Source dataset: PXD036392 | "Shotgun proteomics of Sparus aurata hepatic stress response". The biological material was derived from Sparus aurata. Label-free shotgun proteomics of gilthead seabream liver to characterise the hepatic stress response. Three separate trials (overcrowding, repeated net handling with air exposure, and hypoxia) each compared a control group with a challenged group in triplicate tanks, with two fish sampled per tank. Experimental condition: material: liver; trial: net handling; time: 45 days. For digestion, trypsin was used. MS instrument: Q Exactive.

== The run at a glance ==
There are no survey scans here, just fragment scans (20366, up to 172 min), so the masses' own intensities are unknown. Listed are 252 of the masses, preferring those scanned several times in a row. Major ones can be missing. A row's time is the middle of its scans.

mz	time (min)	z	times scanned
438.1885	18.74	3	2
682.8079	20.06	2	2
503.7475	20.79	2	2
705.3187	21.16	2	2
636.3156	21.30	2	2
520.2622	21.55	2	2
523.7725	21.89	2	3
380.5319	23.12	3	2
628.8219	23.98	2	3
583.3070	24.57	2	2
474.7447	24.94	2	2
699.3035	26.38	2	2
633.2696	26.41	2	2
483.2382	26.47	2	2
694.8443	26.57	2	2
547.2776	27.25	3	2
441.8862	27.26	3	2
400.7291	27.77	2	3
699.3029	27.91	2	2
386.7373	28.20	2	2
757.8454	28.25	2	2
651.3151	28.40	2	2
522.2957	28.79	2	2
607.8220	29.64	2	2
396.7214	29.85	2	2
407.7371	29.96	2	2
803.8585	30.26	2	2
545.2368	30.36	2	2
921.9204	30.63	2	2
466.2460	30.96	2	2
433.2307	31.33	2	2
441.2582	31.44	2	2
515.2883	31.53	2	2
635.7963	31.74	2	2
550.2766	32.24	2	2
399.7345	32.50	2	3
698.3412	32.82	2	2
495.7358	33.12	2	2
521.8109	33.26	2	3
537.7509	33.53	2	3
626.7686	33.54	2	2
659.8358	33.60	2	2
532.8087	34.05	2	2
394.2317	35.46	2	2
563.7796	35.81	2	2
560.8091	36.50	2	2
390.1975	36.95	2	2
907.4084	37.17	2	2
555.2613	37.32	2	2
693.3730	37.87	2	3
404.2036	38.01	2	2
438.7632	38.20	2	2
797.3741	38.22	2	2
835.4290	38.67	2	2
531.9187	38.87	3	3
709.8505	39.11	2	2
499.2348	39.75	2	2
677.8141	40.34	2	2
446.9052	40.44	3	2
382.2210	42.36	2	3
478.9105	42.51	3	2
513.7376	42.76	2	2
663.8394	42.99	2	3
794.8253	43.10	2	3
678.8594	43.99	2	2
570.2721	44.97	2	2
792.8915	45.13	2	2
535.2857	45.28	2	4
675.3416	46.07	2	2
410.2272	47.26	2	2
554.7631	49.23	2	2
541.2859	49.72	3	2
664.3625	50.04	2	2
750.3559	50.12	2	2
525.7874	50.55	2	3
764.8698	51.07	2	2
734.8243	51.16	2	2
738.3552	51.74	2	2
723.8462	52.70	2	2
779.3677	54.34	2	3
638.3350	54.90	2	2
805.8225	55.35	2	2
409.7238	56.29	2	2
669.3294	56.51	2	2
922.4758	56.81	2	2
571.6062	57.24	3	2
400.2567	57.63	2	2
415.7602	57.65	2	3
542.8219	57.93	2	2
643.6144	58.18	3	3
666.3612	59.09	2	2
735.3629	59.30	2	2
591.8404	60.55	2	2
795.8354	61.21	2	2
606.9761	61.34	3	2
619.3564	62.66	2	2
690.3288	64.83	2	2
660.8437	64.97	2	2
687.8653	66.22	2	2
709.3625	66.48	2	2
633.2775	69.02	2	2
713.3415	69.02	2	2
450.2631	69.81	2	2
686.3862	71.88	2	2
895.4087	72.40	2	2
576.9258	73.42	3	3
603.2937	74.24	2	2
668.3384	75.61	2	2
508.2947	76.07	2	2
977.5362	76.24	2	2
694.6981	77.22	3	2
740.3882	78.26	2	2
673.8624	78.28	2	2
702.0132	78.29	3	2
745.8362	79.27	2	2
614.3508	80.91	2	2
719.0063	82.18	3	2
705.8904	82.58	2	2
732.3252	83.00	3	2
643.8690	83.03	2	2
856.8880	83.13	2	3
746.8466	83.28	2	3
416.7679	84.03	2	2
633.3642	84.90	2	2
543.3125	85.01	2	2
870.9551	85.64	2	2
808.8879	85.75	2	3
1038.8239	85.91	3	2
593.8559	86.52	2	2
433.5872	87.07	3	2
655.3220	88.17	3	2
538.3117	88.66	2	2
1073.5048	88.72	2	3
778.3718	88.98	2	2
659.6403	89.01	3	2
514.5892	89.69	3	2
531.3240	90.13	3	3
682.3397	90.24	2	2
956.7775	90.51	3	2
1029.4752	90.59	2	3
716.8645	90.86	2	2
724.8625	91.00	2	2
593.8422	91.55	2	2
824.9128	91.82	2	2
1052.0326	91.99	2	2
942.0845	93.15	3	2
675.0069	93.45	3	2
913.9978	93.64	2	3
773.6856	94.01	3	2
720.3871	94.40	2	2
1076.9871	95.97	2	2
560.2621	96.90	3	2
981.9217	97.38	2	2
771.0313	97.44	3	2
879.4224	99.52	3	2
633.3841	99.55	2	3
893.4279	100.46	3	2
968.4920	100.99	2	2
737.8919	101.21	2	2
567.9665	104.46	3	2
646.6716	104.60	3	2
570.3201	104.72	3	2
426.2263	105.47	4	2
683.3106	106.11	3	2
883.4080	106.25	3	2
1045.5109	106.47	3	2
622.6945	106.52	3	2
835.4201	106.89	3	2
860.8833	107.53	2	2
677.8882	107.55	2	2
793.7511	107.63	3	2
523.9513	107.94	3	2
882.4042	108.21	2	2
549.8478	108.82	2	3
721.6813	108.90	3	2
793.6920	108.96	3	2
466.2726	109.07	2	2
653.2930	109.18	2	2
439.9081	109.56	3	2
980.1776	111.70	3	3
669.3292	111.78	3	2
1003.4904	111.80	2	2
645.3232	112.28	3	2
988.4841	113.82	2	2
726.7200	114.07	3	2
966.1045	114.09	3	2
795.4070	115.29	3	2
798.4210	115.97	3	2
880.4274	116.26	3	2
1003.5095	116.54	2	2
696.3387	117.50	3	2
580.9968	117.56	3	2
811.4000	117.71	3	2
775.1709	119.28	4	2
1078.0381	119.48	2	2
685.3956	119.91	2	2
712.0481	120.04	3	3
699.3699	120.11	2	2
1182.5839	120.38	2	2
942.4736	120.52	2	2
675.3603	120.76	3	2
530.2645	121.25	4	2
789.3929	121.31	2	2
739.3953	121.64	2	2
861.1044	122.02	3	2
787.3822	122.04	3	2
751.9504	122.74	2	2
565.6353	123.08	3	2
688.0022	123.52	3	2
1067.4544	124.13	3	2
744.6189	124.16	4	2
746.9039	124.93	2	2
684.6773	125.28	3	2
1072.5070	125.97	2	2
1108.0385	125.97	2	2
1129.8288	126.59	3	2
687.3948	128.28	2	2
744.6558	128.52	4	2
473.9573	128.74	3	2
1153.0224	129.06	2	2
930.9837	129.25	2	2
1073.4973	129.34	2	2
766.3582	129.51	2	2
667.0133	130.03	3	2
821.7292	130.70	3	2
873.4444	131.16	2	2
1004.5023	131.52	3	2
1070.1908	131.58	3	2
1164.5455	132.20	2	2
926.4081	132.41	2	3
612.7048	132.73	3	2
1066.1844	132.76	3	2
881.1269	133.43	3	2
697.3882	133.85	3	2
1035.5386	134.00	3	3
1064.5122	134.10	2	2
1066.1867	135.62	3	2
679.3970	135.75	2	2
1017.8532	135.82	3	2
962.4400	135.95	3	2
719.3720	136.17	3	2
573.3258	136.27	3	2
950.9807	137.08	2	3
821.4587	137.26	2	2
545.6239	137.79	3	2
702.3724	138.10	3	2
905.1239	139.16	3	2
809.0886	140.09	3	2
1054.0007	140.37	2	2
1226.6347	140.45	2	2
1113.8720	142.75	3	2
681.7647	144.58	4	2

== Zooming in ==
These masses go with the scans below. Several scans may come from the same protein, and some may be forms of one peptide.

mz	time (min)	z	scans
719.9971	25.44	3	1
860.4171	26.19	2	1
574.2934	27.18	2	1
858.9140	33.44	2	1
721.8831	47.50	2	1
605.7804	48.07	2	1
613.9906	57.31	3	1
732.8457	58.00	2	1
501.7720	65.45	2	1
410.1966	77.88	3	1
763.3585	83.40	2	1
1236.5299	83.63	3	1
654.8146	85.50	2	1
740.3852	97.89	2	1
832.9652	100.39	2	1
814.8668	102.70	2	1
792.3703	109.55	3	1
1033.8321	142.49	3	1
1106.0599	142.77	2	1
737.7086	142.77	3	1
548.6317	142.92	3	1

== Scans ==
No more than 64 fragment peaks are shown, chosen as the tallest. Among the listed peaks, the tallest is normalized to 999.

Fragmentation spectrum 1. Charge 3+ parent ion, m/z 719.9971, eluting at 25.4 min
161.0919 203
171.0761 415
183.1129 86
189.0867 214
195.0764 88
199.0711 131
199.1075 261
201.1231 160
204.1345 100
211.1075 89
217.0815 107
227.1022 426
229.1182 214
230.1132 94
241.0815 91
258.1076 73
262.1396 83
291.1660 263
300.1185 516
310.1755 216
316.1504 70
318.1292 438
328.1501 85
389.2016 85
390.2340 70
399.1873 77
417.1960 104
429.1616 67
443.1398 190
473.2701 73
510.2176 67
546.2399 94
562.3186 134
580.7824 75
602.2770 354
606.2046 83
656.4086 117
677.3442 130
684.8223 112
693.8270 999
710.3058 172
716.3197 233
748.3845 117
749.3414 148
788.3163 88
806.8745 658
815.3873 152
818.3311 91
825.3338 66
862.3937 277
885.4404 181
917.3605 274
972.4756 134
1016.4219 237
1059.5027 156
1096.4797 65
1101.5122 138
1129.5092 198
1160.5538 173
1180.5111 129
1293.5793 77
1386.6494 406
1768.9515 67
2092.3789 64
Fragment annotation: a_2 (161.0919) | b_2-18 (171.0761) | internal TV-18 (183.1129) | b_2 (189.0867) | internal SE-18 (199.0711) | internal EP-28 (199.1075) | internal TV (201.1231) | y_2 (204.1345) | internal EV-18 (211.1075) | internal SE (217.0815) | internal EP (227.1022) | internal EV (229.1182) | internal ADA (258.1076) | y_3 (291.1660) | b_3-18 (300.1185) | internal SEV (316.1504) | b_3 (318.1292) | internal PET (328.1501) | a_4 (389.2016) | y_4 (390.2340) | b_4-18 (399.1873) | b_4 (417.1960) | y_5-18 (473.2701) | b_5 (546.2399) | y_6 (562.3186) | y_12^2 (580.7824) | y_7 (677.3442) | y_14-18^2 (684.8223) | y_14^2 (693.8270) | y_8 (748.3845) | y_15-18^2 (749.3414) | y_16^2 (806.8745) | y_17-18^2 (862.3937) | y_9 (885.4404) | y_10 (972.4756) | y_11 (1059.5027) | y_12 (1160.5538) | y_14 (1386.6494)
Match: TSEVEPEPETSSHADATVSGK
Confidence: 99%
Protein: Ribosomal RNA processing protein 1 homolog B-like (LOC115588430, A0A671XTA2)

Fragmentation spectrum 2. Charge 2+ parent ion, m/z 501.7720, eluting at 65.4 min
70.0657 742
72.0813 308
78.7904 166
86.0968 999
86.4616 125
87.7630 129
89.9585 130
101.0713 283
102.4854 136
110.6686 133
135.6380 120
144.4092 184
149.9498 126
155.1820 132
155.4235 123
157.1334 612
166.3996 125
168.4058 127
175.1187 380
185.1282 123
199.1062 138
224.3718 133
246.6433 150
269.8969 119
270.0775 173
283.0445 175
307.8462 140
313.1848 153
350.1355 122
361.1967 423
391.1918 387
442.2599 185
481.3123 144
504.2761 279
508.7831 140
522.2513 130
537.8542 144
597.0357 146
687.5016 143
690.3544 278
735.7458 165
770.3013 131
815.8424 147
Fragment annotation: imm L/I (86.0968) | imm Q (101.0713) | a_2 (157.1334) | y_1 (175.1187) | b_2 (185.1282) | b_3 (313.1848) | y_3 (391.1918) | y_4 (504.2761) | y_5 (690.3544)
Match: AIQWISER
Confidence: 99%
Protein: ATP-dependent 6-phosphofructokinase (PFKL, A0A671Z490)

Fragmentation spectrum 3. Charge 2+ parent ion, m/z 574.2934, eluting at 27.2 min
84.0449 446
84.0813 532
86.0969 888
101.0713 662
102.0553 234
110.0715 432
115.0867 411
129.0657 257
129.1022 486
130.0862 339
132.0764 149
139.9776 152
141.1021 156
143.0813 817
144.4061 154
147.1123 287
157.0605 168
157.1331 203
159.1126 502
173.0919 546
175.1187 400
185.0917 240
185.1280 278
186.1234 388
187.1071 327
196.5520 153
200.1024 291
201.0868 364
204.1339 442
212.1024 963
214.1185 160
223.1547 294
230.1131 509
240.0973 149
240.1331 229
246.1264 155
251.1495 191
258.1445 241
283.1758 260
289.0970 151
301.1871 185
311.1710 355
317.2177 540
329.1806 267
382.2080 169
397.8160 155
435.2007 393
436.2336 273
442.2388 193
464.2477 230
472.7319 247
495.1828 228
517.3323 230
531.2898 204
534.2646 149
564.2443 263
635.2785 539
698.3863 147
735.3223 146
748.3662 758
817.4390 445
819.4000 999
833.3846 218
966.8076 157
Fragment annotation: imm E-18 (84.0449) | imm K-17 (84.0813) | imm L/I (86.0969) | imm Q (101.0713) | imm E (102.0553) | a_2 (115.0867) | y_1-18 (129.1022) | y_1-17 (130.0862) | b_2 (143.0813) | y_1 (147.1123) | b_3-18 (212.1024) | b_3 (230.1131) | y_2-17 (258.1445) | a_4 (301.1871) | b_4-18 (311.1710) | b_4 (329.1806) | b_5-18 (382.2080) | y_3 (435.2007) | y_4 (564.2443) | y_5 (635.2785) | y_6 (748.3662) | y_7 (819.4000)
Match: AASVALAEC[+57.0215]QK
Confidence: 99%
Protein: Mitochondrial amidoxime reducing component 1 (marc1, A0A671WUN7)

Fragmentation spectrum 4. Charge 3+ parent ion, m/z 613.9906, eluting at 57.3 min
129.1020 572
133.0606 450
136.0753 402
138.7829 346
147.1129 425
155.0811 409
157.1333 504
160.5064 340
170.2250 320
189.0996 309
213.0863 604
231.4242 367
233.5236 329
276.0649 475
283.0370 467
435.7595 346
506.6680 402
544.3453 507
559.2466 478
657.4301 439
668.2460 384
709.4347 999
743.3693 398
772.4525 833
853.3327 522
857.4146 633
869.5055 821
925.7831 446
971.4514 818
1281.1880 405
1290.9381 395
Fragment annotation: y_1-18 (129.1020) | y_1 (147.1129) | a_2 (157.1333) | y_5 (544.3453) | y_6 (657.4301) | b_7 (743.3693) | y_7 (772.4525) | b_8 (857.4146) | y_8 (869.5055) | b_9 (971.4514)
Match: AISREDANNPDILANVK
Confidence: 90%
Protein: RRM domain-containing protein (A0A671Y6Y4)

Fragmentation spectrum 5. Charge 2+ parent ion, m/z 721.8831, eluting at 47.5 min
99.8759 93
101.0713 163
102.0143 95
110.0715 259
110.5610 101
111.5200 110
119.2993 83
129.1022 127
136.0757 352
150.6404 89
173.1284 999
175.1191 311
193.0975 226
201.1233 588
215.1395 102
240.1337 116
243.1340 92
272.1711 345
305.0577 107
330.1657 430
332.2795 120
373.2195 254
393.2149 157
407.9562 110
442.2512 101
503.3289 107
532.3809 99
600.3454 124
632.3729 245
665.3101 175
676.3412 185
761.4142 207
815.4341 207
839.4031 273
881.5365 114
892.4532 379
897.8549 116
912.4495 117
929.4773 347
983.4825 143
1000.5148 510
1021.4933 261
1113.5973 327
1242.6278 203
Fragment annotation: imm Q (101.0713) | a_2 (173.1284) | y_1 (175.1191) | b_2 (201.1233) | internal IT (215.1395) | internal EL (243.1340) | y_2 (272.1711) | b_3 (330.1657) | y_3 (373.2195) | y_5 (600.3454) | y_7 (815.4341) | y_8-17 (912.4495) | y_8 (929.4773) | y_9-17 (983.4825) | y_9 (1000.5148) | y_10 (1113.5973)
Match: TVELANSQNITPR
Confidence: 99%
Protein: Tetratricopeptide repeat protein 38 (TTC38, A0A671YTU2)
Likely co-fragmented peptide: LSGYEMEESIKR (2+), giving y_4 (503.3289) | y_5 (632.3729) | y_6 (761.4142) | y_7 (892.4532) | y_8 (1021.4933)

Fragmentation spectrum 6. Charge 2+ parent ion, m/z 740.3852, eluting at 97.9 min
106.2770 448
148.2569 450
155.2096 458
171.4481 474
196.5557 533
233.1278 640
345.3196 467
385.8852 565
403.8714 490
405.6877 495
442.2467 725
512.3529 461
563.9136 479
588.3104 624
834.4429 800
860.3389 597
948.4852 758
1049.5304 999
Fragment annotation: y_5 (588.3104) | y_7 (834.4429) | y_8 (948.4852) | y_9 (1049.5304)
Match: IGPYTNFVNIGER
Confidence: 90%
Protein: Methionine synthase (MTR, A0A671USN6)

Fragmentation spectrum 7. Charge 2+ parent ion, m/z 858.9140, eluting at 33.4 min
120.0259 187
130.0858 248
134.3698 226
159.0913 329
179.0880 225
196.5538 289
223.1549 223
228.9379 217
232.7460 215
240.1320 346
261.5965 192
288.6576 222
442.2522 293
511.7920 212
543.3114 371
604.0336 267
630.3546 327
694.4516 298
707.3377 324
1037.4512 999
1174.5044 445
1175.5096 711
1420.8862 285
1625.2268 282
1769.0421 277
Fragment annotation: y_1-17 (130.0858) | imm W (159.0913) | b_5 (543.3114) | y_6 (707.3377) | y_10 (1037.4512) | y_11 (1174.5044)
Match: VTTQLHGSADSASWEK
Confidence: 60%
Protein: Cytosol aminopeptidase (LAP3, A0A671YJU8), if the peptide is right

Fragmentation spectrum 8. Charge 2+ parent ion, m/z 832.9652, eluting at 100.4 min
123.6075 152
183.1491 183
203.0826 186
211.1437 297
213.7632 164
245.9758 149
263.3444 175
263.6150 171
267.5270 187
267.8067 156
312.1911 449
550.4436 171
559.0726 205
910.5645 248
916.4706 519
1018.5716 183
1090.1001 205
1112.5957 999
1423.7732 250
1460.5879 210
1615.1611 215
Fragment annotation: internal PLT (312.1911) | y_8 (916.4706) | y_10 (1112.5957) | y_13 (1423.7732)
Match: LQPLTPVPSDIEISR
Confidence: 60%
Protein: Monofunctional C1-tetrahydrofolate synthase, mitochondrial (MTHFD1L, A0A671WI27), if the peptide is right

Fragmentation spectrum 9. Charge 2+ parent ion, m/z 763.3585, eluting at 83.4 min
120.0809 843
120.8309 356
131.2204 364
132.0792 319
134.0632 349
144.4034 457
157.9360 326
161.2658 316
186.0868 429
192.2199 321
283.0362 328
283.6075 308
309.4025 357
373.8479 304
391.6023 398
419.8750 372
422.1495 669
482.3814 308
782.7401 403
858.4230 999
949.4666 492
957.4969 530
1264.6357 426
Fragment annotation: imm F (120.0809) | b_3 (422.1495) | y_8 (858.4230) | y_9 (957.4969)
Match: FC[+57.0215]NFVASEPDIAR
Confidence: 90%
Protein: Methionine synthase (MTR, A0A671USN6)

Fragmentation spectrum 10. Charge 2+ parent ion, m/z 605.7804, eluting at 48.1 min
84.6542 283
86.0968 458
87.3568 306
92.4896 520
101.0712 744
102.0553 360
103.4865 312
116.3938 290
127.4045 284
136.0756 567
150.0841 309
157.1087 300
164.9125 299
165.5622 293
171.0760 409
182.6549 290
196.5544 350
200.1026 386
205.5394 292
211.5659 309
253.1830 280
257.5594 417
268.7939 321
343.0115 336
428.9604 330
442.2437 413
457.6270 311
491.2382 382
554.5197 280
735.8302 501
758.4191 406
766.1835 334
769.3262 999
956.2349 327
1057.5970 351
Fragment annotation: imm L/I (86.0968) | imm Q (101.0712) | a_1 (102.0553) | imm Y (136.0756) | y_1-18 (157.1087) | y_4 (491.2382) | y_6 (769.3262)
Match: EAQLYDMNAR
Confidence: 50%
Protein: N-acetyl-alpha-glucosaminidase (NAGLU, A0A671V3V6), if the peptide is right

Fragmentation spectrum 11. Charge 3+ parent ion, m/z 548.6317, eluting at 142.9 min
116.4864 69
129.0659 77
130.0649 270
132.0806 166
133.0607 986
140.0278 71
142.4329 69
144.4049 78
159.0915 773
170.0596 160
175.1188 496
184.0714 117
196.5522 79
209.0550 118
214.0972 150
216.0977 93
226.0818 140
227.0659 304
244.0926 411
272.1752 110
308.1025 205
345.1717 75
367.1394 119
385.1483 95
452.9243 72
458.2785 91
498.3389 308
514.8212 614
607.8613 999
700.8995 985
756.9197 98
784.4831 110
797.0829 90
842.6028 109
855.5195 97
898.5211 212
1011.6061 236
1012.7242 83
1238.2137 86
Fragment annotation: imm W (159.0915) | y_1 (175.1188) | a_2 (216.0977) | b_2-18 (226.0818) | b_2-17 (227.0659) | b_2 (244.0926) | y_7^2 (458.2785) | y_4 (498.3389) | y_8^2 (514.8212) | y_9^2 (607.8613) | y_10^2 (700.8995) | y_6-17 (784.4831) | y_7-17 (898.5211) | y_8-17 (1011.6061)
Match: DQWWLNFRPLLR
Confidence: 99%
Protein: ATP-dependent 6-phosphofructokinase (PFKL, A0A671Z490)

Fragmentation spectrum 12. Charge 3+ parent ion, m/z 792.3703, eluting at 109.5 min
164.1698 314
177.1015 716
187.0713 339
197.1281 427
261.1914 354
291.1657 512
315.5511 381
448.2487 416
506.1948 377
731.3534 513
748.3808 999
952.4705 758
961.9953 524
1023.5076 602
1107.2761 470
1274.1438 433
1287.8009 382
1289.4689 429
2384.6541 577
Fragment annotation: b_2 (187.0713) | y_3 (291.1657) | y_7-17 (731.3534) | y_7 (748.3808) | y_9 (952.4705) | y_10 (1023.5076)
Match: EGEEDGLHLTEAAAGFDQTLSGK
Confidence: 60%
Protein: Cytosol aminopeptidase (LAP3, A0A671YJU8), if the peptide is right

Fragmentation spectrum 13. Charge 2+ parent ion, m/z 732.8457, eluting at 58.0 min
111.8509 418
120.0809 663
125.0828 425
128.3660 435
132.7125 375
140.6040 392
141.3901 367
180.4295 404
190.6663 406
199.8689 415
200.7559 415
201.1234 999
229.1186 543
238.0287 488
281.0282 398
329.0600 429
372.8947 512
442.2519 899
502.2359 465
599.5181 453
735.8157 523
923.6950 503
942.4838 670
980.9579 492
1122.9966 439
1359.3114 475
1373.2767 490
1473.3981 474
Fragment annotation: no assignments
Match: not identified

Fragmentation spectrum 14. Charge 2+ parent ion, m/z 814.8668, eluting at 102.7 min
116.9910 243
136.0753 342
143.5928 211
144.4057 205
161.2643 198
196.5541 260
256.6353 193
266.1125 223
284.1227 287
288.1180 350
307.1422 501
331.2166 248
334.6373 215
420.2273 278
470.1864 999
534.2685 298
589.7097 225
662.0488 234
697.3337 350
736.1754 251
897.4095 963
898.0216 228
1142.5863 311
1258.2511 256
Fragment annotation: imm Y (136.0753) | b_3-18 (266.1125) | b_3 (284.1227) | internal TAD (288.1180) | y_2 (307.1422) | y_3 (420.2273) | b_5 (470.1864) | y_4 (534.2685) | y_5 (697.3337) | y_7 (897.4095)
Match: [-17.0265]-QATADYVAEYNLC[+57.0215]K
Confidence: 99%
Protein: Complement component C9 (c9, A0A671XHX8)

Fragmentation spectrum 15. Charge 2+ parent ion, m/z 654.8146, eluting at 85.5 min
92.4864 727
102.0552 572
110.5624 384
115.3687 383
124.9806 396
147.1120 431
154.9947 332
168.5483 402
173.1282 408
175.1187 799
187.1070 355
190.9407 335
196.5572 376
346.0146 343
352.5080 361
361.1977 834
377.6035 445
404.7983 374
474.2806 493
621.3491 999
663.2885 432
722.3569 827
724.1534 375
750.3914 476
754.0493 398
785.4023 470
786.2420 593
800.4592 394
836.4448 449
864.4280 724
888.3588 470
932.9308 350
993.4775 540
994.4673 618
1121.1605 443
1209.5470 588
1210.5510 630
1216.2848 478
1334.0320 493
Fragment annotation: imm E (102.0552) | y_1 (175.1187) | b_2 (187.1070) | y_2 (361.1977) | y_3 (474.2806) | y_4 (621.3491) | y_5 (750.3914) | y_6 (864.4280) | y_7 (993.4775) | y_9 (1209.5470) | y_9 M+1 (1210.5510)
Match: VSEENEFIWR
Confidence: 99%
Protein: Peroxisomal succinyl-coenzyme A thioesterase-like (LOC115586658, A0A671YKR2)

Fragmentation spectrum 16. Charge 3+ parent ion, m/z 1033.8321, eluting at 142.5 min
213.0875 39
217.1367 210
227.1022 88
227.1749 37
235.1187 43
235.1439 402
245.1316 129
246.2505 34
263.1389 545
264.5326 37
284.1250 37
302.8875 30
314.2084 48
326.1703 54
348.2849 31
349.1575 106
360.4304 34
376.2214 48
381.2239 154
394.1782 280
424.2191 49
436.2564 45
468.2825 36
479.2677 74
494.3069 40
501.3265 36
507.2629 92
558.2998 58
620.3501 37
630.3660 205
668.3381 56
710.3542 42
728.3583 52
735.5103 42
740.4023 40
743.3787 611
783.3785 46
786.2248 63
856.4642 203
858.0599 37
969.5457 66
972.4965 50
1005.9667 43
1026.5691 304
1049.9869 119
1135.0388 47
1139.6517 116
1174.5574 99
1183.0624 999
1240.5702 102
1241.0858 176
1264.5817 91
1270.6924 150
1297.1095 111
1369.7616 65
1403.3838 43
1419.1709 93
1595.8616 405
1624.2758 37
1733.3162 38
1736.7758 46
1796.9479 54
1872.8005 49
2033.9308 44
Fragment annotation: internal DP (213.0875) | internal PE (227.1022) | internal IL (227.1749) | a_2 (235.1439) | b_2-18 (245.1316) | b_2 (263.1389) | internal PEG (284.1250) | internal LDP (326.1703) | b_3 (394.1782) | a_4 (479.2677) | y_4 (501.3265) | b_4 (507.2629) | b_5 (620.3501) | y_5 (630.3660) | y_6-17 (728.3583) | y_8-17 (972.4965) | y_17^2 (1005.9667) | y_21-17^2 (1174.5574) | y_21^2 (1183.0624) | y_22^2 (1240.5702) | y_23^2 (1297.1095) | y_25^2 (1419.1709)
Match: YVMILDPGISSSQPEGSYWPFDEGLRR
Confidence: 90%
Protein: Alpha glucosidase 2 (gaa2, A0A671TJB7)

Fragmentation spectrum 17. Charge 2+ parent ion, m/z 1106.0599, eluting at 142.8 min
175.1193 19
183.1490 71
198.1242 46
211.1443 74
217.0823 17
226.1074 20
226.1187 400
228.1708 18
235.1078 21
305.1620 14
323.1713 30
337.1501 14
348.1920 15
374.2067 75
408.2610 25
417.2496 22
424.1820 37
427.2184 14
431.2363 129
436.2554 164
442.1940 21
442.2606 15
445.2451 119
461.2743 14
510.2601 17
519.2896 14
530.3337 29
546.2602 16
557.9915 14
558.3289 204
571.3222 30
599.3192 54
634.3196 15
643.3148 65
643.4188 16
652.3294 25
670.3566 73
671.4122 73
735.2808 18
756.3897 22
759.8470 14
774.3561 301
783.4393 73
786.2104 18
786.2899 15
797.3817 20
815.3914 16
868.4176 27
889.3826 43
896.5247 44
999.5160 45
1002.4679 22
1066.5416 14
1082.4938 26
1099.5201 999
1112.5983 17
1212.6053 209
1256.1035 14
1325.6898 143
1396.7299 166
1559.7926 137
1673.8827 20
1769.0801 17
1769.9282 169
Fragment annotation: y_1 (175.1193) | internal PI-28 (183.1490) | internal PQ-28 (198.1242) | internal PI (211.1443) | b_2 (217.0823) | internal PQ (226.1187) | internal YA (235.1078) | internal PQP (323.1713) | internal IYA (348.1920) | internal PIY (374.2067) | b_4-18 (424.1820) | y_4 (431.2363) | internal PQPI (436.2554) | b_4 (442.1940) | internal PIYA (445.2451) | internal IYAL (461.2743) | y_5 (546.2602) | internal PIYAL (558.3289) | internal PQPIY (599.3192) | b_6-18 (634.3196) | y_6 (643.3148) | b_6 (652.3294) | internal PQPIYA (670.3566) | internal PIYALI (671.4122) | y_7 (774.3561) | b_7-18 (797.3817) | b_7 (815.3914) | b_8-18 (868.4176) | y_8 (889.3826) | b_9 (999.5160) | y_9 (1002.4679) | y_10-17 (1082.4938) | y_10 (1099.5201) | b_10 (1112.5983) | y_11 (1212.6053) | y_12 (1325.6898) | y_13 (1396.7299) | y_14 (1559.7926) | y_16 (1769.9282)
Match: SEPQPIYALIPLDMPDANAR
Confidence: 99%
Protein: Complement component C9 (c9, A0A671XHX8)

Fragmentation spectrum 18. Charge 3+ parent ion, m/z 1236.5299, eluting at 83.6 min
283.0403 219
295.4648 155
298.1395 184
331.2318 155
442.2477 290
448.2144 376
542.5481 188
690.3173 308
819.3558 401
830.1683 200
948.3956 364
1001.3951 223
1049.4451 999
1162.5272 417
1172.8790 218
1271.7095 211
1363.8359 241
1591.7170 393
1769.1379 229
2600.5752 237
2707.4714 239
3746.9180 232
Fragment annotation: internal EPA (298.1395) | y_4 (448.2144) | y_6 (690.3173) | y_7 (819.3558) | y_8 (948.3956) | b_10 (1001.3951) | y_9 (1049.4451) | y_10 (1162.5272) | y_14 (1591.7170)
Match: TEPAEC[+57.0215]NGAAAEEAATADTGAQSDNLLTEENQSEGR
Confidence: 60%
Protein: Solute carrier family 16 member 7 (LOC115585754, A0A671UHQ5), if the peptide is right

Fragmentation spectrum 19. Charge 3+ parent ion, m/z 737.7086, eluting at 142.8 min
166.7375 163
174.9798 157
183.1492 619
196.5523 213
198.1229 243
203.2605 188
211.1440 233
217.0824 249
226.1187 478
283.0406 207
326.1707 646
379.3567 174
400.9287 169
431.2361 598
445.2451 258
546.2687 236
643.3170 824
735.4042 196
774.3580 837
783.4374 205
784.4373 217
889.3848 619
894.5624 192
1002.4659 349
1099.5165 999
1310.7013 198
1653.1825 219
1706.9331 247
The same neutral mass as scan 17, in a different charge state and at about the same time. Recurring here: that scan's b_2, y_4, y_5, y_6, y_7, y_8, y_9 and y_10.
Fragment annotation: internal PI-28 (183.1492) | internal PQ-28 (198.1229) | internal PI (211.1440) | b_2 (217.0824) | internal PQ (226.1187) | internal PLD (326.1707) | y_4 (431.2361) | internal PIYA (445.2451) | y_5 (546.2687) | y_6 (643.3170) | y_7 (774.3580) | y_8 (889.3848) | y_9 (1002.4659) | y_10 (1099.5165)
Match: SEPQPIYALIPLDMPDANAR
Confidence: 90%
Protein: Complement component C9 (c9, A0A671XHX8)

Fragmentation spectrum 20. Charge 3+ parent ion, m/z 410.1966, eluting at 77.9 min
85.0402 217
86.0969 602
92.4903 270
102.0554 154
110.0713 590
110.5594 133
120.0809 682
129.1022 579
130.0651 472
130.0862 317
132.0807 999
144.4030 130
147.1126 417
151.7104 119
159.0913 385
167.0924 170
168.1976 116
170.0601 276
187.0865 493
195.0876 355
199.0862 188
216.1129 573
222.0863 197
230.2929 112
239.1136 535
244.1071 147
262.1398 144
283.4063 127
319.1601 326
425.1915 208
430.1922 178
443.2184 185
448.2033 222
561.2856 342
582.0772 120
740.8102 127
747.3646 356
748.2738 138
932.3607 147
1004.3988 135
Fragment annotation: imm L/I (86.0969) | imm E (102.0554) | imm H (110.0713) | y_1-18 (129.1022) | y_1-17 (130.0862) | y_1 (147.1126) | imm W (159.0913) | a_2 (216.1129) | b_2 (244.1071) | y_2 (262.1398) | y_3 (319.1601) | internal WTH (425.1915) | y_4-18 (430.1922) | y_4 (448.2033) | y_5 (561.2856) | y_6 (747.3646)
Match: GWTHWLEGDK
Confidence: 99%
Protein: Cellular retinoic acid-binding protein 1 (rbp5, A0A671WK85)

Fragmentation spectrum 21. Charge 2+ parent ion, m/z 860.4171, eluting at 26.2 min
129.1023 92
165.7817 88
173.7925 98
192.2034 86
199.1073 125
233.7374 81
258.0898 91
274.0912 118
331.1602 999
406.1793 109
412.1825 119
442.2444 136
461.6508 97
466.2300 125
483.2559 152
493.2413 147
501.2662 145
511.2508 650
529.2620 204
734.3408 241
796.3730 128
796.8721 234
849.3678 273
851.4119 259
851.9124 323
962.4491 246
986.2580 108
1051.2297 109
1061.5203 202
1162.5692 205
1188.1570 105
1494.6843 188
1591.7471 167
Fragment annotation: y_6 (734.3408) | y_14^2 (796.3730) | y_14^2 M+1 (796.8721) | y_7 (849.3678) | parent-18^2 (851.4119) | parent-17^2 (851.9124) | y_8 (962.4491) | y_9 (1061.5203) | y_10 (1162.5692) | y_13 (1494.6843) | y_14 (1591.7471)
Match: KPC[+57.0215]ATTVLDTNEQSR
Confidence: 99%
Protein: Complement component C9 (c9, A0A671XHX8)

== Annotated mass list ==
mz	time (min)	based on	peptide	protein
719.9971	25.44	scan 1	TSEVEPEPETSSHADATVSGK	Ribosomal RNA processing protein 1 homolog B-like (A0A671XTA2)
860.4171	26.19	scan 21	KPC[+57.0215]ATTVLDTNEQSR	Complement component C9 (A0A671XHX8)
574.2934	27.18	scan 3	AASVALAEC[+57.0215]QK	marc1
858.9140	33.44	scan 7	VTTQLHGSADSASWEK (uncertain)	LAP3, if the peptide is right
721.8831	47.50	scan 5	TVELANSQNITPR	TTC38
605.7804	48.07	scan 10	EAQLYDMNAR (uncertain)	NAGLU, if the peptide is right
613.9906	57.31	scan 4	AISREDANNPDILANVK	RRM domain-containing protein (A0A671Y6Y4)
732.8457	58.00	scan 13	unknown	-
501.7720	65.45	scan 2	AIQWISER	PFKL
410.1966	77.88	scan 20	GWTHWLEGDK	rbp5
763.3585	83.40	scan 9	FC[+57.0215]NFVASEPDIAR	MTR
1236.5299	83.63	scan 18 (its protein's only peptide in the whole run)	TEPAEC[+57.0215]NGAAAEEAATADTGAQSDNLLTEENQSEGR (uncertain)	Solute carrier family 16 member 7 (A0A671UHQ5), if the peptide is right (rests on one peptide)
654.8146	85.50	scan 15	VSEENEFIWR	Peroxisomal succinyl-coenzyme A thioesterase-like (A0A671YKR2)
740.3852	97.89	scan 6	IGPYTNFVNIGER	MTR
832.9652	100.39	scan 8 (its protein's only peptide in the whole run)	LQPLTPVPSDIEISR (uncertain)	MTHFD1L, if the peptide is right (rests on one peptide)
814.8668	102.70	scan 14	[-17.0265]-QATADYVAEYNLC[+57.0215]K	Complement component C9 (A0A671XHX8)
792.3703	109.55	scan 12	EGEEDGLHLTEAAAGFDQTLSGK (uncertain)	LAP3, if the peptide is right
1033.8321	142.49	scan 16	YVMILDPGISSSQPEGSYWPFDEGLRR	gaa2
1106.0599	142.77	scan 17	SEPQPIYALIPLDMPDANAR	Complement component C9 (A0A671XHX8)
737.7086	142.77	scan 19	SEPQPIYALIPLDMPDANAR	Complement component C9 (A0A671XHX8)
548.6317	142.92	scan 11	DQWWLNFRPLLR	PFKL

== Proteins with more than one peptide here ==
- Scans 2 and 11: 2 peptides of ATP-dependent 6-phosphofructokinase (PFKL, A0A671Z490). These scans cover residues 684-691 and 740-751 of its 782 residues.
- Scans 6 and 9: 2 peptides of Methionine synthase (MTR, A0A671USN6). These scans cover residues 392-404 and 458-470 of its 1202 residues.
- Scans 14, 17, 19 and 21: 3 peptides of Complement component C9 (c9, A0A671XHX8). These scans cover residues 142-156, 459-478 and 484-497 of its 590 residues.